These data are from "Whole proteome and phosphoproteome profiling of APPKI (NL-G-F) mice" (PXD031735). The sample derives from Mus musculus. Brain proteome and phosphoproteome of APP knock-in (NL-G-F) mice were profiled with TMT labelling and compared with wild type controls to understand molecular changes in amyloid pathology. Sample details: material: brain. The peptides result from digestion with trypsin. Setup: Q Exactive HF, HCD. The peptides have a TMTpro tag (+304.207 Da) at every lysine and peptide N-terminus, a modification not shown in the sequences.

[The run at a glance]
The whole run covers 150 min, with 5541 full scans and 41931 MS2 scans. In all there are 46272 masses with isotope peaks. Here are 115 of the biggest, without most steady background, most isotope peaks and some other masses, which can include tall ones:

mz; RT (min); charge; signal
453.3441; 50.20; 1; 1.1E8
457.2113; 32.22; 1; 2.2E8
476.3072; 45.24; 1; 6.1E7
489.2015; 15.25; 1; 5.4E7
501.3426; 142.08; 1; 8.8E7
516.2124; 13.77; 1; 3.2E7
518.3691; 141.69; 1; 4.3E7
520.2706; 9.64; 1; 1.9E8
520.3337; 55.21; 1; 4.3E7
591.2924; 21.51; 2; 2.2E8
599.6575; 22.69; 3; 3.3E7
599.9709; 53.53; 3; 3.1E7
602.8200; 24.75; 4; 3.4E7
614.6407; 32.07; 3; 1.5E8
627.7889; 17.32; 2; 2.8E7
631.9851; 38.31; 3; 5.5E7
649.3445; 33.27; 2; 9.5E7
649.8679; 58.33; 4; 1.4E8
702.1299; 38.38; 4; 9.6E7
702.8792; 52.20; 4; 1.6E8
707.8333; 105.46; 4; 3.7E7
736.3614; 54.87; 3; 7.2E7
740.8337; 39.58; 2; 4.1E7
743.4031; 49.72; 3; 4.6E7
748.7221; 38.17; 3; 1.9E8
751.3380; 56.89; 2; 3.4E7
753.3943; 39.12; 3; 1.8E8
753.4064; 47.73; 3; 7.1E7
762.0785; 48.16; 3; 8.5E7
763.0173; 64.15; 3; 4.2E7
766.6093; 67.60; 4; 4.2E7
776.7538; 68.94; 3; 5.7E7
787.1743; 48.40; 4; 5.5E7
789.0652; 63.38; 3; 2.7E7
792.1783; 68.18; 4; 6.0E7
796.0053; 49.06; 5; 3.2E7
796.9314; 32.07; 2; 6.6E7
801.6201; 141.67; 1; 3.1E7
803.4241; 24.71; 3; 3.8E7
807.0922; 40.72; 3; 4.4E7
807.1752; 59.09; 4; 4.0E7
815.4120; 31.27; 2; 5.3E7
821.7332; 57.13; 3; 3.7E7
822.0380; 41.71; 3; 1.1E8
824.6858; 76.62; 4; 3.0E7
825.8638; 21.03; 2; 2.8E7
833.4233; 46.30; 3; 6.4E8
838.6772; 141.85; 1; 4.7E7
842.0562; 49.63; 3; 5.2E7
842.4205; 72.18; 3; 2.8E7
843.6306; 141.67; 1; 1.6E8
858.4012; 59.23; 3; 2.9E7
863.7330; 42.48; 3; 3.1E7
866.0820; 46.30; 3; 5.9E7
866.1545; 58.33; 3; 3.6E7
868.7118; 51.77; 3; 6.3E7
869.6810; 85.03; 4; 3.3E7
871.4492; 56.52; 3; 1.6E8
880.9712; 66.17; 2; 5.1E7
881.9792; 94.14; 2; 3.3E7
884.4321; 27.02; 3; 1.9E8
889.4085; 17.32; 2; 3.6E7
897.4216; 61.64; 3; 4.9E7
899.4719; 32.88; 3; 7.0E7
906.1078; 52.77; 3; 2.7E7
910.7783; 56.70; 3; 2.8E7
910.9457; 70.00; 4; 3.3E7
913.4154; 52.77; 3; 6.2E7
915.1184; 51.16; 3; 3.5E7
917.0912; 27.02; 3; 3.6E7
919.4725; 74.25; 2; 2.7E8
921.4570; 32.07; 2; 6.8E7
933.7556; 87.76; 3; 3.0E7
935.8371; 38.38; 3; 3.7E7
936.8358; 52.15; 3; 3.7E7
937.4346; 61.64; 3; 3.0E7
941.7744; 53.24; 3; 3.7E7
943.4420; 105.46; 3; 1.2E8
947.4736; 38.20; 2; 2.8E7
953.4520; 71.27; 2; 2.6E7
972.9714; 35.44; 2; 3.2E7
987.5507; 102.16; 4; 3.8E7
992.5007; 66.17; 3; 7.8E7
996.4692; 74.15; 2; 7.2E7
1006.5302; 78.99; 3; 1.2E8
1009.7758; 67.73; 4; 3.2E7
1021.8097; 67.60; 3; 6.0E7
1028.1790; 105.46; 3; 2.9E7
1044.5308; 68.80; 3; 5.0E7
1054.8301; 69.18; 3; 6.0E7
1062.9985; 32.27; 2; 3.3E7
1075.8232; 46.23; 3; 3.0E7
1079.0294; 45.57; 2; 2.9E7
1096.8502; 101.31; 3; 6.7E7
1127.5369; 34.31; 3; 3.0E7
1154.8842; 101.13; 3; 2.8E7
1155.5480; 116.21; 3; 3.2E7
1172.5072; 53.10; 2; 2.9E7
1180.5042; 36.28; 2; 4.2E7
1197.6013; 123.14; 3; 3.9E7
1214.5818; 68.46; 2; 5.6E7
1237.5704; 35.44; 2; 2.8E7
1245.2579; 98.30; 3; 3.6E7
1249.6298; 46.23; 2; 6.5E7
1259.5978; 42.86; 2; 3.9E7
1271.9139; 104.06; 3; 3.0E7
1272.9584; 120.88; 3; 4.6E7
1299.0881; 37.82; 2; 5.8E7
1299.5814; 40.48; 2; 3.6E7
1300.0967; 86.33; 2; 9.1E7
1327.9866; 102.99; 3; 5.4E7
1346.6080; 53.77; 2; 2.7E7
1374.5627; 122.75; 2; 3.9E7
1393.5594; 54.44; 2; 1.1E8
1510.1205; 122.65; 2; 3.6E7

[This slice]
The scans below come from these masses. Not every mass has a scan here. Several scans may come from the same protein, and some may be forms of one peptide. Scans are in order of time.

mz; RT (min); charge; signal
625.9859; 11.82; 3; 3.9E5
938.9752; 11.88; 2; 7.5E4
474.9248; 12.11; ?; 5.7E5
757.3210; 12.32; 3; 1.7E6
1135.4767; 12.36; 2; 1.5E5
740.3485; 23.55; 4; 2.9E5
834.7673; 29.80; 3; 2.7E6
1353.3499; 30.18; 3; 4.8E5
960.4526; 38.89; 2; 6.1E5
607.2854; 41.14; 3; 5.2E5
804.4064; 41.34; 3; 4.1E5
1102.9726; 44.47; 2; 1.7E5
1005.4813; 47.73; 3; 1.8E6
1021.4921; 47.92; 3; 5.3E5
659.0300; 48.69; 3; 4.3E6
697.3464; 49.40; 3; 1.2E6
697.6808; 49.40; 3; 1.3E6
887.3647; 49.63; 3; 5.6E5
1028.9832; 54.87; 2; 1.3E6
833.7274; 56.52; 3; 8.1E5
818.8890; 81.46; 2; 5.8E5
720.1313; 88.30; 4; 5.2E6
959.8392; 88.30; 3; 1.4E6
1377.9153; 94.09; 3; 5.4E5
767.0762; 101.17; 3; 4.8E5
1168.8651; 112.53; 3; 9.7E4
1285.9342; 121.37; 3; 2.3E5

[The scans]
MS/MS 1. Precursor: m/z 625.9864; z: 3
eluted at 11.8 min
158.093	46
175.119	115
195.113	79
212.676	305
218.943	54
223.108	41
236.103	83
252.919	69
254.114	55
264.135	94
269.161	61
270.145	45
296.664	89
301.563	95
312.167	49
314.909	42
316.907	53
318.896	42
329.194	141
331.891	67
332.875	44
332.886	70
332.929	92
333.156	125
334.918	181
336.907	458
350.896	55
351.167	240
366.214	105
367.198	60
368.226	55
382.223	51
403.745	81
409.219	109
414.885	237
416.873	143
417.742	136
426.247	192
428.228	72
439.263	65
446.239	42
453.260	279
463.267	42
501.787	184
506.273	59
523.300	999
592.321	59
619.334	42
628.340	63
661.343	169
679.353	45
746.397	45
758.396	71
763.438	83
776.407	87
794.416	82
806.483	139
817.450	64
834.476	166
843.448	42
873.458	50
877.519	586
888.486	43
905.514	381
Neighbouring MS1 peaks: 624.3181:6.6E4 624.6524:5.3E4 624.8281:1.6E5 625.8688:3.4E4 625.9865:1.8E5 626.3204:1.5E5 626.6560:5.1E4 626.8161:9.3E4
Explained peaks:
175.12  y1
329.19  y3
426.25  y4
523.30  y5
763.44  b5
382.22  b5++
834.48  b6
417.74  b6++
905.51  b7
453.26  b7++
501.79  b8++
158.09  y1-NH3
312.17  y3-NH3
409.22  y4-NH3
506.27  y5-NH3
592.32  y6-H3PO4
296.66  y6-H3PO4++
679.35  y7-H3PO4
776.41  y8-H3PO4
873.46  y9-H3PO4
817.45  b6-NH3
888.49  b7-NH3
628.34  b11-H3PO4++
806.48  a6
877.52  a7
195.11  PP internal
Proposed sequence: RGSSAAAPPSS[+79.9663]PPPGR
Probability correct: 0.95

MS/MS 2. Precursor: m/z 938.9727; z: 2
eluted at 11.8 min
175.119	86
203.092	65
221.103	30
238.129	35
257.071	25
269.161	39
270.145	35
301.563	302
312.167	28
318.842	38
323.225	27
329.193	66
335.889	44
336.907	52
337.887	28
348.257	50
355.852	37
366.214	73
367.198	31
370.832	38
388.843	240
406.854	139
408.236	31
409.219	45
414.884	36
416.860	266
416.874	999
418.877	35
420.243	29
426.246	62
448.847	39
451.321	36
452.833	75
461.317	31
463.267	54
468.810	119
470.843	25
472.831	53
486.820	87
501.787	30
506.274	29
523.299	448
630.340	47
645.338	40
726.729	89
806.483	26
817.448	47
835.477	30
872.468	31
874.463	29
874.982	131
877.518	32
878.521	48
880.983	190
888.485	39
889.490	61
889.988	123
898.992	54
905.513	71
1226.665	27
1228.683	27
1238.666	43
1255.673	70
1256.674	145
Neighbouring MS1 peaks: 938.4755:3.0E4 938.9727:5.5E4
Explained peaks:
175.12  y1
329.19  y3
426.25  y4
523.30  y5
461.32  b1
905.51  b7
501.79  b8++
312.17  y3-NH3
408.24  y4-H2O
409.22  y4-NH3
506.27  y5-NH3
817.45  b6-NH3
888.49  b7-NH3
1255.67  b11-H3PO4
877.52  a7
889.49  parent-H3PO4++
878.52  a7 isotope
889.99  parent-H3PO4++ isotope
1256.67  b11-H3PO4 isotope
Proposed sequence: RGSSAAAPPSS[+79.9663]PPPGR with an M+1 precursor
Probability correct: 0.85

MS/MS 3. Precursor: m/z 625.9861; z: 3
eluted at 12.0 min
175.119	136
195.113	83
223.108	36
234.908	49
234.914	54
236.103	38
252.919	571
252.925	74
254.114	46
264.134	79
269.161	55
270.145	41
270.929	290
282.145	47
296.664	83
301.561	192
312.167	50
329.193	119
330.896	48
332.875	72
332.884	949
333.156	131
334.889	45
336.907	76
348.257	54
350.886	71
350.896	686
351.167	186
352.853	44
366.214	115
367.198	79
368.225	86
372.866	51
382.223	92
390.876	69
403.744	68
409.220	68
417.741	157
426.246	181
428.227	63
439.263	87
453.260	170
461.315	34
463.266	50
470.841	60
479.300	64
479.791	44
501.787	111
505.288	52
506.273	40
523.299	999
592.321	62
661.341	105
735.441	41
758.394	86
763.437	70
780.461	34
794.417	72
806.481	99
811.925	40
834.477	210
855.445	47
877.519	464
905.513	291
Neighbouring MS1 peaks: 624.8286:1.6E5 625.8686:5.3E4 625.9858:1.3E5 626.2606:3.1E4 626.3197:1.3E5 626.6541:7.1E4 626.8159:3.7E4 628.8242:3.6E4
Same precursor as scan 1 and at about the same time. Shared peaks include that scan's b6++, b7, b7++, b8++, y1, y3, y4 and y5.
Explained peaks:
175.12  y1
329.19  y3
426.25  y4
523.30  y5
461.32  b1
763.44  b5
382.22  b5++
834.48  b6
417.74  b6++
905.51  b7
453.26  b7++
501.79  b8++
312.17  y3-NH3
409.22  y4-NH3
506.27  y5-NH3
592.32  y6-H3PO4
296.66  y6-H3PO4++
735.44  a5
806.48  a6
877.52  a7
264.13  PPS-H2O internal
282.15  PPS internal
Proposed sequence: RGSSAAAPPSS[+79.9663]PPPGR
Probability correct: 0.95

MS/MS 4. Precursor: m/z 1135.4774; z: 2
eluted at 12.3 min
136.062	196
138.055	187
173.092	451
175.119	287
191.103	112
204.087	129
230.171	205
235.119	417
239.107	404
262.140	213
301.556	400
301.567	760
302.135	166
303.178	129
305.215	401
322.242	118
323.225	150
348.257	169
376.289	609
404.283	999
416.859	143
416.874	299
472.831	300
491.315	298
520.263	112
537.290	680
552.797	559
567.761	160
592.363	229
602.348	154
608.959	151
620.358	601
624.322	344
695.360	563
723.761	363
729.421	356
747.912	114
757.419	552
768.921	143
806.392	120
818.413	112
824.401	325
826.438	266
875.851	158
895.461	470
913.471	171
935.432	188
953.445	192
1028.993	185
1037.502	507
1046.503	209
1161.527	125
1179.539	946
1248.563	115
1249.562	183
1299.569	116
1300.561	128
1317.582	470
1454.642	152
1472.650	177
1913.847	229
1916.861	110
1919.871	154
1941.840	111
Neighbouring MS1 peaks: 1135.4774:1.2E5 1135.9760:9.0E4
Explained peaks:
175.12  y1
303.18  y2
537.29  y4
624.32  y5
695.36  y6
824.40  y7
953.45  y8
1179.54  y10
404.28  b1
491.32  b2
620.36  b3
757.42  b4
520.26  y4-NH3
806.39  y7-H2O
935.43  y8-H2O
1161.53  y10-H2O
1248.56  y11-H3PO4
602.35  b3-H2O
826.44  b5-H3PO4
376.29  a1
592.36  a3
729.42  a4
235.12  PH internal
305.22  tag ion
Proposed sequence: VSEHS[+79.9663]S[+79.9663]PEEEASPHQR
Probability correct: 0.99

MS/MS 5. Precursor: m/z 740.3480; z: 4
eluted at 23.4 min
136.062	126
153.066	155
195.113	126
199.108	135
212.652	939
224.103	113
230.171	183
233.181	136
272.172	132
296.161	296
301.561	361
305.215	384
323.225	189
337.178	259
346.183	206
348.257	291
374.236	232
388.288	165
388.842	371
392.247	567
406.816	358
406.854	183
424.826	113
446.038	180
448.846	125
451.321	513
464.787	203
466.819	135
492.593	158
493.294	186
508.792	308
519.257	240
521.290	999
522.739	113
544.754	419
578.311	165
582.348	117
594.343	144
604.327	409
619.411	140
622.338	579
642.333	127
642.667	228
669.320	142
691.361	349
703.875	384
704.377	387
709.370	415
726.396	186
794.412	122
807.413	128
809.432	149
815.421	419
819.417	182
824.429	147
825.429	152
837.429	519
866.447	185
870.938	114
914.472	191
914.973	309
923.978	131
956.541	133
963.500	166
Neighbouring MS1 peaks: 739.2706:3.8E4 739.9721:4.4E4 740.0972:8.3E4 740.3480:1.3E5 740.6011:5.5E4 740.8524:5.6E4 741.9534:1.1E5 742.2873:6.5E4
Explained peaks:
272.17  y2
582.35  y5
508.79  y9++
392.25  b1
521.29  b2
622.34  b3
709.37  b4
837.43  b5
703.88  y13-H3PO4++
824.43  y16-H3PO4++
604.33  b3-H2O
691.36  b4-H2O
819.42  b5-H2O
493.29  a2
594.34  a3
809.43  a5
305.22  tag ion
704.38  y13-H3PO4++ isotope
Proposed sequence: SETSQPPT[+79.9663]PGSPSHS[+79.9663]PLHSGPRPR with an M+1 precursor
Probability correct: 0.45
Other candidates: SETSQPPT[+79.9663]PGSPS[+79.9663]HSPLHSGPRPR with an M+1 precursor 0.15; SETSQPPTPGS[+79.9663]PSHS[+79.9663]PLHSGPRPR with an M+1 precursor 0.15; SETSQPPTPGS[+79.9663]PS[+79.9663]HSPLHSGPRPR with an M+1 precursor 0.05
Positional isomers that this scan does not fully resolve.

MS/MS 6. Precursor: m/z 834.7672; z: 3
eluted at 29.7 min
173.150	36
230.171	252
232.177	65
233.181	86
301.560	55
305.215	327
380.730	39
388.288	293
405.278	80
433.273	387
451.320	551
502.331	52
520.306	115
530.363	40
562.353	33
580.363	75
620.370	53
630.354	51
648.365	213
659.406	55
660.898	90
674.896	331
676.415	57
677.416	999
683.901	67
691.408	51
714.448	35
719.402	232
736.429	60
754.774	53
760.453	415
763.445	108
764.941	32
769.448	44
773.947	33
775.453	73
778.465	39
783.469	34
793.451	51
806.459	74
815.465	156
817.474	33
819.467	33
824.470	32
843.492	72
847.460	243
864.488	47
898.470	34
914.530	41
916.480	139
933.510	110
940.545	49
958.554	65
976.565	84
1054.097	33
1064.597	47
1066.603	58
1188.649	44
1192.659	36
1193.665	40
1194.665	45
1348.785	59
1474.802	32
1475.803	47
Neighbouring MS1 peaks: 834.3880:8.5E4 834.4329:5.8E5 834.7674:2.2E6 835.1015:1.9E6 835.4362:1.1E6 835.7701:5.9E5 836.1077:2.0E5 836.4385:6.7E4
Explained peaks:
451.32  y1
580.36  y2
677.42  y3
433.27  b1
520.31  b2
648.37  b3
719.40  b4
847.46  b5
562.35  y2-H2O
659.41  y3-H2O
760.45  y4-H3PO4
380.73  y4-H3PO4++
958.55  y6-H3PO4
630.35  b3-H2O
916.48  b6-H3PO4
1348.79  b7-H3PO4
674.90  b7-H3PO4++
773.95  b9-H3PO4++
405.28  a1
620.37  a3
691.41  a4
819.47  a5
530.36  KP internal
305.22  tag ion
Proposed sequence: QSQAQS[+79.9663]KPTT[+79.9663]PEK
Probability correct: 0.95

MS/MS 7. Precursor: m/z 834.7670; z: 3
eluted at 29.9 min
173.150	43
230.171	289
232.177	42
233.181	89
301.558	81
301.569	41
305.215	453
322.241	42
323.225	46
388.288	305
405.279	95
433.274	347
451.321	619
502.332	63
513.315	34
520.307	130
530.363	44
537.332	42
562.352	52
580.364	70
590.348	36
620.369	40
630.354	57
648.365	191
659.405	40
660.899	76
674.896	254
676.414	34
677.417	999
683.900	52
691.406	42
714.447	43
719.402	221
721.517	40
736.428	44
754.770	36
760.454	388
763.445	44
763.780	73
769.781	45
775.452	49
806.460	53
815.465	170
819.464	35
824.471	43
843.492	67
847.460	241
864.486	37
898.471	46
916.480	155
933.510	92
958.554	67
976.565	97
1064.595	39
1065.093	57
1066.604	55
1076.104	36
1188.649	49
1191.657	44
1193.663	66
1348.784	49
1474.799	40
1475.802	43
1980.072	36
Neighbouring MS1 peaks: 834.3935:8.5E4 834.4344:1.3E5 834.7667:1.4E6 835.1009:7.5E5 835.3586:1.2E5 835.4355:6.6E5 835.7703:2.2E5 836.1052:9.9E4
The same precursor as scan 6 and at about the same time. Recurring here: that scan's b1, b2, b3, b4, b5, y1, y2 and y3.
Explained peaks:
451.32  y1
580.36  y2
677.42  y3
433.27  b1
520.31  b2
648.37  b3
719.40  b4
847.46  b5
562.35  y2-H2O
659.41  y3-H2O
760.45  y4-H3PO4
958.55  y6-H3PO4
630.35  b3-H2O
916.48  b6-H3PO4
1348.78  b7-H3PO4
674.90  b7-H3PO4++
405.28  a1
620.37  a3
691.41  a4
819.46  a5
530.36  KP internal
305.22  tag ion
Proposed sequence: QSQAQS[+79.9663]KPTT[+79.9663]PEK
Probability correct: 0.95

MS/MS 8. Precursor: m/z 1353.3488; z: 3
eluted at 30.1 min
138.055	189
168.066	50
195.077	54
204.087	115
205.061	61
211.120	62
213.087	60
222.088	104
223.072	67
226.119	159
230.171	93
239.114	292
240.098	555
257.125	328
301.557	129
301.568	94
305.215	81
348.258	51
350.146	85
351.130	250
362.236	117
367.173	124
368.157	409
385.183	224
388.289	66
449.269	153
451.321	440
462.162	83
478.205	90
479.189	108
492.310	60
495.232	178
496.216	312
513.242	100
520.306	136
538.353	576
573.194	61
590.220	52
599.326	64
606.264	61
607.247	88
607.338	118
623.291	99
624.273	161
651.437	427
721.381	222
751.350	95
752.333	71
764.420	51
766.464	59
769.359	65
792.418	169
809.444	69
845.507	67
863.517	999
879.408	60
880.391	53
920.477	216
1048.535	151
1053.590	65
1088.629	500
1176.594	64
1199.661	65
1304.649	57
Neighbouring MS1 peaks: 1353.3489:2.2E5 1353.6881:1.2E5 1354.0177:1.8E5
Explained peaks:
451.32  y1
538.35  y2
651.44  y3
766.46  y4
863.52  y5
1088.63  y7
362.24  b1
449.27  b2
520.31  b3
607.34  b4
721.38  b5
792.42  b6
920.48  b7
1048.54  b8
1176.59  b9
1304.65  b10
845.51  y5-H2O
1199.66  y8-NH3
492.31  a3
764.42  a6
213.09  PD internal
226.12  QP internal
257.13  QQ internal
385.18  QQQ internal
513.24  QQQQ internal
305.22  tag ion
Proposed sequence: GSASNAQQQQQQQQQQQQQQQQQPQPDLSK with an M+1 precursor
Probability correct: 0.40
Other candidates: GSASNAQQQQQQQQQQQQQQQ[+0.9840]QQPQPDLSK 0.05; GSASNAQQQQQQQQQQQQQQ[+0.9840]QQQPQPDLSK 0.05
A deamidated peptide is hard to tell from a heavier isotope of the unmodified one.

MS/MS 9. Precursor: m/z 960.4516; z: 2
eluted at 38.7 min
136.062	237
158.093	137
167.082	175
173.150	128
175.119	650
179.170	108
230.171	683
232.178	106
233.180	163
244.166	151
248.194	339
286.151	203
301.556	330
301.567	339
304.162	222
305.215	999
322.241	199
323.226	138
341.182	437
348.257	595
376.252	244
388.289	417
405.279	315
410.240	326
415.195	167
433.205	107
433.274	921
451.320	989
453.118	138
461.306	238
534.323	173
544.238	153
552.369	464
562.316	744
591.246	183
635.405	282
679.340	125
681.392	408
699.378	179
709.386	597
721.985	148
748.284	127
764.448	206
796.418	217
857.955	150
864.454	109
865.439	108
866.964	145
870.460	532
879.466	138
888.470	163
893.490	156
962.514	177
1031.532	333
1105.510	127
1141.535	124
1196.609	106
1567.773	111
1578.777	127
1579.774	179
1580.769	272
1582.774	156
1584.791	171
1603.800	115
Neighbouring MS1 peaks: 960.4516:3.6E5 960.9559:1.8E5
Explained peaks:
451.32  y1
433.27  b1
562.32  b2
709.39  b3
796.42  b4
1141.54  b7
865.44  b5-H2O
405.28  a1
534.32  a2
681.39  a3
305.22  tag ion
Proposed sequence: QEFSSEEM[+15.9949]T[+79.9663]K
Probability correct: 0.70
Other candidates: QEFSS[+79.9663]EEM[+15.9949]TK 0.25
Positional isomers that this scan does not fully resolve.

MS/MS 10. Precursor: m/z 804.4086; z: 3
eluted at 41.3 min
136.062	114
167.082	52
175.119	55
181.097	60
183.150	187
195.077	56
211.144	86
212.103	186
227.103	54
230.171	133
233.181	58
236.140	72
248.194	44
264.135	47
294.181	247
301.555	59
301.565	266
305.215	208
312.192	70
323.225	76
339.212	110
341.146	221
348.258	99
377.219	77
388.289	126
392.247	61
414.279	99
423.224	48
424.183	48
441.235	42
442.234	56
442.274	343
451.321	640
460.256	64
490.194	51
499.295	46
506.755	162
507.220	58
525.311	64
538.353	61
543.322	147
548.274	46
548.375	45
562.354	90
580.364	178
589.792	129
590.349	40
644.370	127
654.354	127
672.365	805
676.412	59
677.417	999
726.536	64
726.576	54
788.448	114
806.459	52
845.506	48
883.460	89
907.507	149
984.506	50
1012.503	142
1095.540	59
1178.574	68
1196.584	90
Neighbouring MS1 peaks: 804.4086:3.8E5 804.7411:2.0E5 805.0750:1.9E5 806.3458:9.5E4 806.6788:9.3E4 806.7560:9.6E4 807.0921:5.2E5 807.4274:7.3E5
Explained peaks:
451.32  y1
580.36  y2
677.42  y3
339.21  y3++
806.46  y4
907.51  y5
442.27  b1
543.32  b2
672.37  b3
883.46  b5
442.23  b5++
1012.50  b6
506.76  b6++
562.35  y2-H2O
788.45  y4-H2O
525.31  b2-H2O
654.35  b3-H2O
1095.54  b7-H3PO4
548.27  b7-H3PO4++
1196.58  b8-H3PO4
414.28  a1
644.37  a3
984.51  a6
183.15  PL-CO internal
211.14  PL internal
212.10  PN internal
227.10  EP internal
294.18  TPL-H2O internal
312.19  TPL internal
341.15  EPN internal
441.24  PLTE internal
305.22  tag ion
Proposed sequence: HTEPNET[+79.9663]TPLTEPEK
Probability correct: 0.75
Other candidates: HTEPNETT[+79.9663]PLTEPEK 0.25
Positional isomers that this scan does not fully resolve.

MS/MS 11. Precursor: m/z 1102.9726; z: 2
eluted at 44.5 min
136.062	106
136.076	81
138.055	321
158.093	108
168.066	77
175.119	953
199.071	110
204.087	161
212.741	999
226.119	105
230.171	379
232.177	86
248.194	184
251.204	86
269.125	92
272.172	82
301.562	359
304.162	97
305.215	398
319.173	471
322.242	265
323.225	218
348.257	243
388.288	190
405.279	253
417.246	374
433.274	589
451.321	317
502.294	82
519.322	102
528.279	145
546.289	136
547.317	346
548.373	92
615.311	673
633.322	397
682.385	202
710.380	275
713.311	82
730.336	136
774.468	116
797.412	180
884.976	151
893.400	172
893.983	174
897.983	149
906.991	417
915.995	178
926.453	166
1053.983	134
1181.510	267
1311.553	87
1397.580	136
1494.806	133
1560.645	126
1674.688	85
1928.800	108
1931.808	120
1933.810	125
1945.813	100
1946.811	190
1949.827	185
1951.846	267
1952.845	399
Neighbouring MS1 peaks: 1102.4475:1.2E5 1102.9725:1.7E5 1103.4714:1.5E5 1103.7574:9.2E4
Explained peaks:
175.12  y1
304.16  y2
417.25  y3
546.29  y4
433.27  b1
547.32  b2
710.38  b3
797.41  b4
926.45  b5
158.09  y1-NH3
528.28  y4-H2O
615.31  y5-H3PO4
730.34  y6-H3PO4
893.40  y7-H3PO4
1181.51  y10-H3PO4
1397.58  y12-H3PO4
1560.65  y13-H3PO4
1674.69  y14-H3PO4
405.28  a1
519.32  a2
682.39  a3
1053.98  parent-H3PO4++
136.08  immonium Y
305.22  tag ion
Proposed sequence: QNYSESSNYDS[+79.9663]ELER
Probability correct: 0.95

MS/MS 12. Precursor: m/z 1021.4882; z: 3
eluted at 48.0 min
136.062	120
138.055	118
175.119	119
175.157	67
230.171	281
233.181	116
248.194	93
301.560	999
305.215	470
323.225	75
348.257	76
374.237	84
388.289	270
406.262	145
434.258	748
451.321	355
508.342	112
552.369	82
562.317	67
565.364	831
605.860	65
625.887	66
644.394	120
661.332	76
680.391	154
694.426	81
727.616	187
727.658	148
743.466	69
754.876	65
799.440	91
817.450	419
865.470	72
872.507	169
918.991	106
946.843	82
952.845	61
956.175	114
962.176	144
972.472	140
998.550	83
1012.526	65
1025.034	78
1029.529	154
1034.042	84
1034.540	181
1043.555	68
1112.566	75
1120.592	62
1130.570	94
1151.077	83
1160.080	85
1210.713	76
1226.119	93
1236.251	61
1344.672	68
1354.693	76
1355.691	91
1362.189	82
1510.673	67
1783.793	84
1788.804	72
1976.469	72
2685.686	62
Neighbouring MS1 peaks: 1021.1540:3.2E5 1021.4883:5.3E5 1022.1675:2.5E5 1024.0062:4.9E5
Explained peaks:
451.32  y1
508.34  y2
565.36  y3
680.39  y4
817.45  y5
1029.53  y7
434.26  b1
644.39  b3
743.47  b4
872.51  b5
799.44  y5-H2O
1112.57  y8-H3PO4
1210.71  b8-H3PO4
605.86  b8-H3PO4++
406.26  a1
694.43  PIVEVR internal
305.22  tag ion
Proposed sequence: EPIVEVRT[+79.9663]EEERT[+79.9663]PN[+0.9840]HDGGK with an M+1 precursor
Probability correct: 0.90

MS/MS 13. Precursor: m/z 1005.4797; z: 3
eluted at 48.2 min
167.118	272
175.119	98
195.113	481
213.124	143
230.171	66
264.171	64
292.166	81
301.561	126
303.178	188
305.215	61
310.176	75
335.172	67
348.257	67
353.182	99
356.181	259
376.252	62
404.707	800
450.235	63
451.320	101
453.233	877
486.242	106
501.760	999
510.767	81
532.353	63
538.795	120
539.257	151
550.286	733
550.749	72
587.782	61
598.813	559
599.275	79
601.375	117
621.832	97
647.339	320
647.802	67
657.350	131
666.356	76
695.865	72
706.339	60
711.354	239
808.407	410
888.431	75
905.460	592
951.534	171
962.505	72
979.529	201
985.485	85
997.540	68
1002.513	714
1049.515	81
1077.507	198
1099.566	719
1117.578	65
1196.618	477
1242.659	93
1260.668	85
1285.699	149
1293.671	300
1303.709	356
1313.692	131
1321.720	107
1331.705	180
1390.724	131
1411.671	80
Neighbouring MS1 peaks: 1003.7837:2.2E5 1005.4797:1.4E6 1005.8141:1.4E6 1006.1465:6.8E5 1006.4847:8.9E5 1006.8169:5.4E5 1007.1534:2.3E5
Explained peaks:
175.12  y1
303.18  y2
550.75  y10++
599.28  y11++
647.80  y12++
376.25  b1
532.35  b2
1077.51  b7
539.26  b7++
587.78  b8++
486.24  y5-H3PO4
711.35  y7-H3PO4
356.18  y7-H3PO4++
808.41  y8-H3PO4
404.71  y8-H3PO4++
905.46  y9-H3PO4
453.23  y9-H3PO4++
1002.51  y10-H3PO4
501.76  y10-H3PO4++
1099.57  y11-H3PO4
550.29  y11-H3PO4++
1196.62  y12-H3PO4
598.81  y12-H3PO4++
1293.67  y13-H3PO4
647.34  y13-H3PO4++
1390.72  y14-H3PO4
695.87  y14-H3PO4++
601.38  b3-H3PO4
979.53  b7-H3PO4
538.80  b8-H3PO4++
1260.67  b10-H3PO4
1331.71  b11-H3PO4
1411.67  b11-H2O
666.36  b11-H3PO4++
706.34  b11-H2O++
348.26  a1
1049.52  a7
167.12  PP-CO internal
195.11  PP internal
292.17  PPP internal
353.18  APPS internal
450.24  PPSAP internal
305.22  tag ion
Proposed sequence: ARS[+79.9663]SYGAPPSAPPPPPPPPPQGGS[+79.9663]QR
Probability correct: 0.65
Other candidates: ARSS[+79.9663]YGAPPSAPPPPPPPPPQGGS[+79.9663]QR 0.30
Positional isomers that this scan does not fully resolve.

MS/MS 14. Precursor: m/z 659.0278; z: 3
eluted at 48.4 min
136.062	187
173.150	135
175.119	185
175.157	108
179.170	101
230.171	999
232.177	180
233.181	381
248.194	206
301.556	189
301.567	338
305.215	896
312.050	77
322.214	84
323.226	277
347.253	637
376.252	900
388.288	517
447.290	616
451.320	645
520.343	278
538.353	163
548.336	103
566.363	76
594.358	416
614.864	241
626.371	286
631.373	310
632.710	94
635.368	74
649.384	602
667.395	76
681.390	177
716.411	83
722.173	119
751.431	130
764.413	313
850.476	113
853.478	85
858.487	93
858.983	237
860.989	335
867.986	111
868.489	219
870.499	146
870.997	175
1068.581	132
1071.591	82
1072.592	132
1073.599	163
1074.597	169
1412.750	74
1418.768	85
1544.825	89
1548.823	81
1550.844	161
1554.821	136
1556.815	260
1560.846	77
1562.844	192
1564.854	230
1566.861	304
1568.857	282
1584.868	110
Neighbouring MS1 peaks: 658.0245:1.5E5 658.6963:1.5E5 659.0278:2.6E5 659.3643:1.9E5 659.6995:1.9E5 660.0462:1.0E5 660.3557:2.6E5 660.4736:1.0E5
Explained peaks:
451.32  y1
376.25  b1
447.29  b2
594.36  b3
681.39  b4
614.86  b6++
520.34  y2-H3PO4
649.38  y3-H3PO4
764.41  y4-H3PO4
751.43  y8-H3PO4++
566.36  a3
626.37  parent-H3PO4+++
635.37  SKD internal
305.22  tag ion
Proposed sequence: AAFSKDES[+79.9663]K
Probability correct: 0.95

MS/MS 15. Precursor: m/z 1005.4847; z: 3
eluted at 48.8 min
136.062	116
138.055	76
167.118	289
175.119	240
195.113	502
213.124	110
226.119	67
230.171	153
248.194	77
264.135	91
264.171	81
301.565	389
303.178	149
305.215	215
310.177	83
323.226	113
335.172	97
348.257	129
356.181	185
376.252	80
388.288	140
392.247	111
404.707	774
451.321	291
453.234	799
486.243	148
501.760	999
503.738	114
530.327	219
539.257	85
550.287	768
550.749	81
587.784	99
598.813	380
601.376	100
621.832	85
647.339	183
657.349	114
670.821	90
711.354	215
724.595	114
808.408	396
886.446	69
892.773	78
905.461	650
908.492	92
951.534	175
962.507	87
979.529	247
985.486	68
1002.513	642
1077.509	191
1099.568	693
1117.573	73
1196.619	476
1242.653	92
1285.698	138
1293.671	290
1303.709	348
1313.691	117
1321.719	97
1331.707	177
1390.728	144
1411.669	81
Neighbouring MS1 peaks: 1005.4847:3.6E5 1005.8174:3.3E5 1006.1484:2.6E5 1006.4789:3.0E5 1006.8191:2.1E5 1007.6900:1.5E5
Explained peaks:
175.12  y1
303.18  y2
550.75  y10++
376.25  b1
503.74  b6++
1077.51  b7
539.26  b7++
587.78  b8++
486.24  y5-H3PO4
711.35  y7-H3PO4
356.18  y7-H3PO4++
808.41  y8-H3PO4
404.71  y8-H3PO4++
905.46  y9-H3PO4
453.23  y9-H3PO4++
1002.51  y10-H3PO4
501.76  y10-H3PO4++
1099.57  y11-H3PO4
550.29  y11-H3PO4++
1196.62  y12-H3PO4
598.81  y12-H3PO4++
1293.67  y13-H3PO4
647.34  y13-H3PO4++
1390.73  y14-H3PO4
601.38  b3-H3PO4
908.49  b6-H3PO4
979.53  b7-H3PO4
670.82  b10-H2O++
1331.71  b11-H3PO4
1411.67  b11-H2O
348.26  a1
167.12  PP-CO internal
195.11  PP internal
226.12  PQ internal
305.22  tag ion
Proposed sequence: ARS[+79.9663]SYGAPPSAPPPPPPPPPQGGS[+79.9663]QR
Probability correct: 0.65
Other candidates: ARSS[+79.9663]YGAPPSAPPPPPPPPPQGGS[+79.9663]QR 0.30
Positional isomers that this scan does not fully resolve.

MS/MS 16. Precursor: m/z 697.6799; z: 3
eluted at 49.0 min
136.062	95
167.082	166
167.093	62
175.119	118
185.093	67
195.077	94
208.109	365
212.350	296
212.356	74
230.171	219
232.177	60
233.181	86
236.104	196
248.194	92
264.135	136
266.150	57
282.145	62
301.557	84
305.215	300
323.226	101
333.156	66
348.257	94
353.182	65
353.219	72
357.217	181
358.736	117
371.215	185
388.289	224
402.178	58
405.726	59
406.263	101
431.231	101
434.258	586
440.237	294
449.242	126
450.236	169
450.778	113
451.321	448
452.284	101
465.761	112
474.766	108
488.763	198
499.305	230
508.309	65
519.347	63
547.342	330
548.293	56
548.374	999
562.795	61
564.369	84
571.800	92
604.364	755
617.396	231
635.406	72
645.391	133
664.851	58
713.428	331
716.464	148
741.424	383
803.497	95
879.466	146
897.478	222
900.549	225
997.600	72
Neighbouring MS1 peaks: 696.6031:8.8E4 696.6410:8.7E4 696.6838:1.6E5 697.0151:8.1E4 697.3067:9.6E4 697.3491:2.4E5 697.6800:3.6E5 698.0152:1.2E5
Explained peaks:
451.32  y1
548.37  y2
548.29  y7++
434.26  b1
547.34  b2
604.36  b3
741.42  b4
371.22  b4++
617.40  y3-H3PO4
716.46  y4-H3PO4
358.74  y4-H3PO4++
803.50  y5-H3PO4
900.55  y6-H3PO4
450.78  y6-H3PO4++
997.60  y7-H3PO4
499.31  y7-H3PO4++
405.73  b5-H3PO4++
897.48  b6-H3PO4
449.24  b6-H3PO4++
406.26  a1
519.35  a2
713.43  a4
167.08  SP-H2O internal
185.09  SP internal
264.14  SPP-H2O internal
282.15  SPP internal
305.22  tag ion
Proposed sequence: EIGHS[+79.9663]SPPSVS[+79.9663]PK with an M+1 precursor
Probability correct: 0.60
Other candidates: EIGHSS[+79.9663]PPSVS[+79.9663]PK with an M+1 precursor 0.35
Positional isomers that this scan does not fully resolve.

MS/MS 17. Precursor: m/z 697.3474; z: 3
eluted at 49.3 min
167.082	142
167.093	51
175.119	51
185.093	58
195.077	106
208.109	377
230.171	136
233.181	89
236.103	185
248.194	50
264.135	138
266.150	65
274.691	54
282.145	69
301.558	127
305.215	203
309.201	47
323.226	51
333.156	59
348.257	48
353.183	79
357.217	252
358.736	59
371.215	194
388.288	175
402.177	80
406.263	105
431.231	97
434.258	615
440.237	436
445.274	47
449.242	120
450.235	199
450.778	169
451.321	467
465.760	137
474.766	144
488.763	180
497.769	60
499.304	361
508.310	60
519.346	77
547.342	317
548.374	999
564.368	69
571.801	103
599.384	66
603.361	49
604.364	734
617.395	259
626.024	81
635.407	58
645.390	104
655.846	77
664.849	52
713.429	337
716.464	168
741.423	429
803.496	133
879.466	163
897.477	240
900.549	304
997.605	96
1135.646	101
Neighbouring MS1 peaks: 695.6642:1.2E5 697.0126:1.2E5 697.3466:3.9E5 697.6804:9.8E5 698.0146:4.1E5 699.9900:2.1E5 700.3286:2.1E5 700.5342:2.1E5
Explained peaks:
451.32  y1
548.37  y2
274.69  y2++
434.26  b1
547.34  b2
604.36  b3
741.42  b4
371.22  b4++
617.40  y3-H3PO4
309.20  y3-H3PO4++
716.46  y4-H3PO4
358.74  y4-H3PO4++
803.50  y5-H3PO4
900.55  y6-H3PO4
450.78  y6-H3PO4++
997.61  y7-H3PO4
499.30  y7-H3PO4++
897.48  b6-H3PO4
449.24  b6-H3PO4++
497.77  b7-H3PO4++
406.26  a1
519.35  a2
713.43  a4
167.08  PS-H2O internal
185.09  PS internal
264.14  PPS-H2O internal
282.15  PPS internal
305.22  tag ion
Proposed sequence: EIGHSS[+79.9663]PPSVS[+79.9663]PK
Probability correct: 0.80
Other candidates: EIGHS[+79.9663]SPPSVS[+79.9663]PK 0.20
Positional isomers that this scan does not fully resolve.

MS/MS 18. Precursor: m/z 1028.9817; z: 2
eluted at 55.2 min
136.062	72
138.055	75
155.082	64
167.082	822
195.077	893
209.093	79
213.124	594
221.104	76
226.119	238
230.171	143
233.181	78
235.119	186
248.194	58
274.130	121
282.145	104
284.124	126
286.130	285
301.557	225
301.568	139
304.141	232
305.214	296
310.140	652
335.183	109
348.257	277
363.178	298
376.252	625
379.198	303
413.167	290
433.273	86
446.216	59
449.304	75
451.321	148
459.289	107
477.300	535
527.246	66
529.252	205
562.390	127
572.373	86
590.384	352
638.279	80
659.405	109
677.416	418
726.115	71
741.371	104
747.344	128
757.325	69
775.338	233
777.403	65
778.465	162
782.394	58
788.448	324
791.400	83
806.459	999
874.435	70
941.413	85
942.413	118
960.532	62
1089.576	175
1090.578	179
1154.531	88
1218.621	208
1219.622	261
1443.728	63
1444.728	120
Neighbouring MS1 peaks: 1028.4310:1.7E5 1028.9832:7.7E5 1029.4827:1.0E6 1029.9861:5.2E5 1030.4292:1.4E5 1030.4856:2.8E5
Explained peaks:
213.12  y2
376.25  b1
477.30  b2
590.38  b3
677.42  b4
806.46  b5
960.53  b7
1089.58  b8
1218.62  b9
1443.73  b11
282.15  y3-H3PO4
379.20  y4-H3PO4
741.37  y7-H3PO4
459.29  b2-H2O
572.37  b3-H2O
659.41  b4-H2O
788.45  b5-H2O
348.26  a1
449.30  a2
562.39  a3
778.47  a5
155.08  PG internal
226.12  PQ internal
235.12  HP internal
284.12  EPG internal
363.18  PQH internal
413.17  EPGE internal
638.28  PGEEPQ internal
305.21  tag ion
1090.58  b8 isotope
1219.62  b9 isotope
Proposed sequence: ATLSEPGEEPQHPS[+79.9663]PP
Probability correct: 0.99

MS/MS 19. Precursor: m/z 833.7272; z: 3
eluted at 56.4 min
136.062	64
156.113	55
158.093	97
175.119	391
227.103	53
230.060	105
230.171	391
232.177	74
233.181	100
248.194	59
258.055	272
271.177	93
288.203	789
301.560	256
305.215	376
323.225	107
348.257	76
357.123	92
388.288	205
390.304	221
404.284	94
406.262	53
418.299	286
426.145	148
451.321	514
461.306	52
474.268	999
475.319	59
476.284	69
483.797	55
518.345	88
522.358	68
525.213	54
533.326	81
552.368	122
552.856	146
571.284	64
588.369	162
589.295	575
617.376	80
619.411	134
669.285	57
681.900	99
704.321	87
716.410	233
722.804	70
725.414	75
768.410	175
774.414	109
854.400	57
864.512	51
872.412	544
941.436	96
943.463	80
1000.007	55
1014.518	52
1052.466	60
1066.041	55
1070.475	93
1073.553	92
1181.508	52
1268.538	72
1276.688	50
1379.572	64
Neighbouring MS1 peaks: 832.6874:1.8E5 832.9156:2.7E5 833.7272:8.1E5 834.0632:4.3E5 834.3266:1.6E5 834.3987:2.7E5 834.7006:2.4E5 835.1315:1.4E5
Explained peaks:
175.12  y1
288.20  y2
474.27  y4
589.30  y5
704.32  y6
872.41  y8
418.30  b1
475.32  b2
518.35  b4++
158.09  y1-NH3
271.18  y2-NH3
571.28  y5-H2O
854.40  y8-H2O
941.44  y9-H3PO4
1070.48  y10-H3PO4
552.86  b5-H3PO4++
617.38  b6-H3PO4++
681.90  b7-H3PO4++
390.30  a1
305.22  tag ion
Proposed sequence: IGKQS[+79.9663]EES[+79.9663]PADDGELR
Probability correct: 0.99

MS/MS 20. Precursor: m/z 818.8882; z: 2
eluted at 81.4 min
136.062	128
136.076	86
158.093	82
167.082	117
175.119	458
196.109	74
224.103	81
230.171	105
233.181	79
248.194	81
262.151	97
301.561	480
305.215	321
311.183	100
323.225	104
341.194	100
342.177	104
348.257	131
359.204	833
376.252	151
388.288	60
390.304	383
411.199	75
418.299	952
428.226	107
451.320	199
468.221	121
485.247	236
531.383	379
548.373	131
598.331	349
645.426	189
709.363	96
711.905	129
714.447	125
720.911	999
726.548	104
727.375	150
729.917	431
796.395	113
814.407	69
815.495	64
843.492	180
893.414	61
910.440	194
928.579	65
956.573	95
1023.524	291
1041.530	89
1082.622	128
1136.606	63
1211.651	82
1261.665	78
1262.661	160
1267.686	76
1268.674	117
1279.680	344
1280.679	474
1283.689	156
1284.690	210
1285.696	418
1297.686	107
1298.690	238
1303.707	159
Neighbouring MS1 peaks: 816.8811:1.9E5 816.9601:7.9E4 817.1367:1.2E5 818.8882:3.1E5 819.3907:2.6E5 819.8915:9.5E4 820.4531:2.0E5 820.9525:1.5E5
Explained peaks:
175.12  y1
262.15  y2
359.20  y3
418.30  b1
531.38  b2
645.43  b3
158.09  y1-NH3
341.19  y3-H2O
342.18  y3-NH3
428.23  y4-H3PO4
485.25  y5-H3PO4
598.33  y6-H3PO4
727.38  y7-H3PO4
714.45  b4-H3PO4
843.49  b5-H3PO4
956.57  b6-H3PO4
390.30  a1
305.22  tag ion
Proposed sequence: LINS[+79.9663]ELGS[+79.9663]PSR
Probability correct: 0.99

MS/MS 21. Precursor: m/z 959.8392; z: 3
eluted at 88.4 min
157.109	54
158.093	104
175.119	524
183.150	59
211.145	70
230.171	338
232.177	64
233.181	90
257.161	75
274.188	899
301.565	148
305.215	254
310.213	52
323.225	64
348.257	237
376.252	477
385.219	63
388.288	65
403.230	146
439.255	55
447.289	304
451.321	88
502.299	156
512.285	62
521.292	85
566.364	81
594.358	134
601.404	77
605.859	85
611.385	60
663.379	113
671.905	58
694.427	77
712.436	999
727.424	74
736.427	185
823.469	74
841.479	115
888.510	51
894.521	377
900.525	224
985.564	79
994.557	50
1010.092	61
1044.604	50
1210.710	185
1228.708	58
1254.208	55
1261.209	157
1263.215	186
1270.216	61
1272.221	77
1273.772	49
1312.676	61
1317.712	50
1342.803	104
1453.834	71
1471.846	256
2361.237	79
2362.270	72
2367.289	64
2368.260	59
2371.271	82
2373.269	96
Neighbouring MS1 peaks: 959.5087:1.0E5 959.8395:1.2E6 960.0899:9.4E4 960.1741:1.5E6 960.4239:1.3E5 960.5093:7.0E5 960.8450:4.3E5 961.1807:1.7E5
Compared with scan 14, the neutral mass is about 902.43 Da heavier. Shared peaks include scan 14's b1, b2 and b3.
Explained peaks:
175.12  y1
274.19  y2
403.23  y3
502.30  y4
712.44  y6
841.48  y7
1273.77  y8
376.25  b1
447.29  b2
594.36  b3
157.11  y1-H2O
158.09  y1-NH3
257.16  y2-NH3
385.22  y3-H2O
694.43  y6-H2O
823.47  y7-H2O
1342.80  y9-H3PO4
671.91  y9-H3PO4++
1471.85  y10-H3PO4
736.43  y10-H3PO4++
1010.09  y12-H3PO4++
663.38  b4-H3PO4
1210.71  b6-H3PO4
605.86  b6-H3PO4++
348.26  a1
566.36  a3
183.15  PI-CO internal
211.15  PI internal
310.21  PIV internal
439.26  EPIV internal
305.22  tag ion
Proposed sequence: AAFS[+79.9663]KDES[+79.9663]KEPIVEVR
Probability correct: 0.99

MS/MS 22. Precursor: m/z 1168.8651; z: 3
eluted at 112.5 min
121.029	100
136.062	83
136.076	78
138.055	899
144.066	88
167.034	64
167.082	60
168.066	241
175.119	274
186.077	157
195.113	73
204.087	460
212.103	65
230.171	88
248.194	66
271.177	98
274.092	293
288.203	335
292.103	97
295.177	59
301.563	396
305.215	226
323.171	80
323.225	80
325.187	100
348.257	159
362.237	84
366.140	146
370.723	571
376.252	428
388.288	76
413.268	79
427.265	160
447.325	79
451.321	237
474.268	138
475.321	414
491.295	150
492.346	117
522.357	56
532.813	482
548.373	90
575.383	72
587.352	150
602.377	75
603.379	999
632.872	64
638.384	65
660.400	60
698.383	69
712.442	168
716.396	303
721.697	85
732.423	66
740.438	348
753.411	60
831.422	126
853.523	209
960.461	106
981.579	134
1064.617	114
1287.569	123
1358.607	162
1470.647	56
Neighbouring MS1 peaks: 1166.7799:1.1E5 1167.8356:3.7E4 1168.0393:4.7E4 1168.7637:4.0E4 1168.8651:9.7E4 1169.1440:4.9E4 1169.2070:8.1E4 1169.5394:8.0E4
Explained peaks:
175.12  y1
288.20  y2
474.27  y4
587.35  y5
716.40  y6
831.42  y7
960.46  y8
376.25  b1
475.32  b2
603.38  b3
740.44  b4
370.72  b4++
853.52  b5
427.27  b5++
981.58  b6
491.30  b6++
271.18  y2-NH3
698.38  y6-H2O
1287.57  y11-H3PO4
1358.61  y12-H3PO4
1064.62  b7-H3PO4
532.81  b7-H3PO4++
632.87  b9-H3PO4++
348.26  a1
447.33  a2
575.38  a3
712.44  a4
305.22  tag ion
Proposed sequence: AVQHLQT[+79.9663]ISNLSENQAS[+79.9663]EEEDELGELR with an M+1 precursor
Probability correct: 0.90
Other candidates: AVQHLQTIS[+79.9663]NLSENQAS[+79.9663]EEEDELGELR with an M+1 precursor 0.05
Positional isomers that this scan does not fully resolve.

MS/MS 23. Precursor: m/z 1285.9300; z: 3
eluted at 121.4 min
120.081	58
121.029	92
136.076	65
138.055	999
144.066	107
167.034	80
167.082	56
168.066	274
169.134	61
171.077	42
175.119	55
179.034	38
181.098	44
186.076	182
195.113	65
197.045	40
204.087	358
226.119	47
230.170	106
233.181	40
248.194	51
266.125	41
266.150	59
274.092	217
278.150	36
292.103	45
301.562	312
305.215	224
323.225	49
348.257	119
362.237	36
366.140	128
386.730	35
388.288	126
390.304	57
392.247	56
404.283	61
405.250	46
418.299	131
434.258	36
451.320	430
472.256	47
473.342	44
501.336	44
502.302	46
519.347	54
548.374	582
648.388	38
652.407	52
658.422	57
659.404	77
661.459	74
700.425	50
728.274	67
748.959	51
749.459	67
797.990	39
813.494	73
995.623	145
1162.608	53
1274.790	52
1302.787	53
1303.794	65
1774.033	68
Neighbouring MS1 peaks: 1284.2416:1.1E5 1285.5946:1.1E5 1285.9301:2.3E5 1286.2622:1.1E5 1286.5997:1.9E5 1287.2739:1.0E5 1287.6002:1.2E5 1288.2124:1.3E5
Explained peaks:
451.32  y1
548.37  y2
813.49  y4
418.30  b1
519.35  b2
648.39  b3
658.42  y3-H2O
659.40  y3-NH3
501.34  b2-H2O
390.30  a1
305.22  tag ion
Proposed sequence: LTES[+79.9663]M[+15.9949]TNVLEGDSMDQDVES[+79.9663]PVAIHQPK with an M+1 precursor
Probability correct: 0.20
Other candidates: LTESM[+15.9949]T[+79.9663]NVLEGDSMDQDVES[+79.9663]PVAIHQPK with an M+1 precursor 0.10; LTES[+79.9663]M[+15.9949]TNVLEGDS[+79.9663]MDQDVESPVAIHQPK with an M+1 precursor 0.05; LTES[+79.9663]M[+15.9949]T[+79.9663]NVLEGDSMDQDVESPVAIHQPK with an M+1 precursor 0.05
Positional isomers that this scan does not fully resolve.

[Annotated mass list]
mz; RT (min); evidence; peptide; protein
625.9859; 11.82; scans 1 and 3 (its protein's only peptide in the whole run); RGSSAAAPPSS[+79.9663]PPPGR; Stk32c (rests on one peptide)
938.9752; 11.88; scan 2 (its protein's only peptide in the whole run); RGSSAAAPPSS[+79.9663]PPPGR with an M+1 precursor; Stk32c (rests on one peptide)
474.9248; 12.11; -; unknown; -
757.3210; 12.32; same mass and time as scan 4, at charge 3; VSEHS[+79.9663]S[+79.9663]PEEEASPHQR; Ppp1r1b
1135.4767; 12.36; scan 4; VSEHS[+79.9663]S[+79.9663]PEEEASPHQR; Ppp1r1b
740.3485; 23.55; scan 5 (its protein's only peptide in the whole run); SETSQPPT[+79.9663]PGSPSHS[+79.9663]PLHSGPRPR with an M+1 precursor (site uncertain); Ttbk1 (rests on one peptide)
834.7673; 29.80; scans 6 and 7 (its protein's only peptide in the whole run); QSQAQS[+79.9663]KPTT[+79.9663]PEK; Arfgef2 (rests on one peptide)
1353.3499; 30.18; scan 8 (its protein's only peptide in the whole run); GSASNAQQQQQQQQQQQQQQQQQPQPDLSK with an M+1 precursor (only a guess); Nr3c1, if the peptide is right (rests on one peptide)
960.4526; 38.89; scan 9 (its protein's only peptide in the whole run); QEFSSEEM[+15.9949]T[+79.9663]K (site uncertain); Vcam1 (rests on one peptide)
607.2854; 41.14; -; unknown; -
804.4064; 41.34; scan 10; HTEPNET[+79.9663]TPLTEPEK (site uncertain); a variant or close relative of Ncam1
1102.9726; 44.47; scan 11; QNYSESSNYDS[+79.9663]ELER; Atrx
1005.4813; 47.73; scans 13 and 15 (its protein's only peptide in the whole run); ARS[+79.9663]SYGAPPSAPPPPPPPPPQGGS[+79.9663]QR (site uncertain); Tmem121b (rests on one peptide)
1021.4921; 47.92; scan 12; EPIVEVRT[+79.9663]EEERT[+79.9663]PN[+0.9840]HDGGK with an M+1 precursor; Ncam1
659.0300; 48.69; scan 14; AAFSKDES[+79.9663]K; Ncam1
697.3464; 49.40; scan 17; EIGHSS[+79.9663]PPSVS[+79.9663]PK (site uncertain); Gpr155
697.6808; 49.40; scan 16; EIGHS[+79.9663]SPPSVS[+79.9663]PK with an M+1 precursor (site uncertain); Gpr155
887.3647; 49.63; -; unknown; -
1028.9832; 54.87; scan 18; ATLSEPGEEPQHPS[+79.9663]PP; Ppp1r1b
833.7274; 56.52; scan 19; IGKQS[+79.9663]EES[+79.9663]PADDGELR; Atrx
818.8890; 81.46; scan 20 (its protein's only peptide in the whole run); LINS[+79.9663]ELGS[+79.9663]PSR; Hgsnat (rests on one peptide)
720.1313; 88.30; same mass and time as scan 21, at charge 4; AAFS[+79.9663]KDES[+79.9663]KEPIVEVR; Ncam1
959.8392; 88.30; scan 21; AAFS[+79.9663]KDES[+79.9663]KEPIVEVR; Ncam1
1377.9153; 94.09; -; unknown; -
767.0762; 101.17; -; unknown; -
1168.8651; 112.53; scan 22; AVQHLQT[+79.9663]ISNLSENQAS[+79.9663]EEEDELGELR with an M+1 precursor (site uncertain); Ppp1r1b
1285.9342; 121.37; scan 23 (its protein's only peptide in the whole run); LTES[+79.9663]M[+15.9949]TNVLEGDSMDQDVES[+79.9663]PVAIHQPK with an M+1 precursor (only a guess); Kcnj6, if the peptide is right (rests on one peptide)

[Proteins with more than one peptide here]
- Scans 4, 18 and 22: 3 peptides of Protein phosphatase 1 regulatory subunit 1B (Ppp1r1b, Q60829). These scans cover residues 41-56, 81-107 and 179-194 of its 194 residues.
- Scans 10, 12, 14 and 21: 4 peptides of Neural cell adhesion molecule 1 (Ncam1, P13595) or of its close relatives.
- Scans 11 and 19: 2 peptides of Transcriptional regulator ATRX (Atrx, Q61687). These scans cover residues 791-805 and 1283-1298 of its 2476 residues.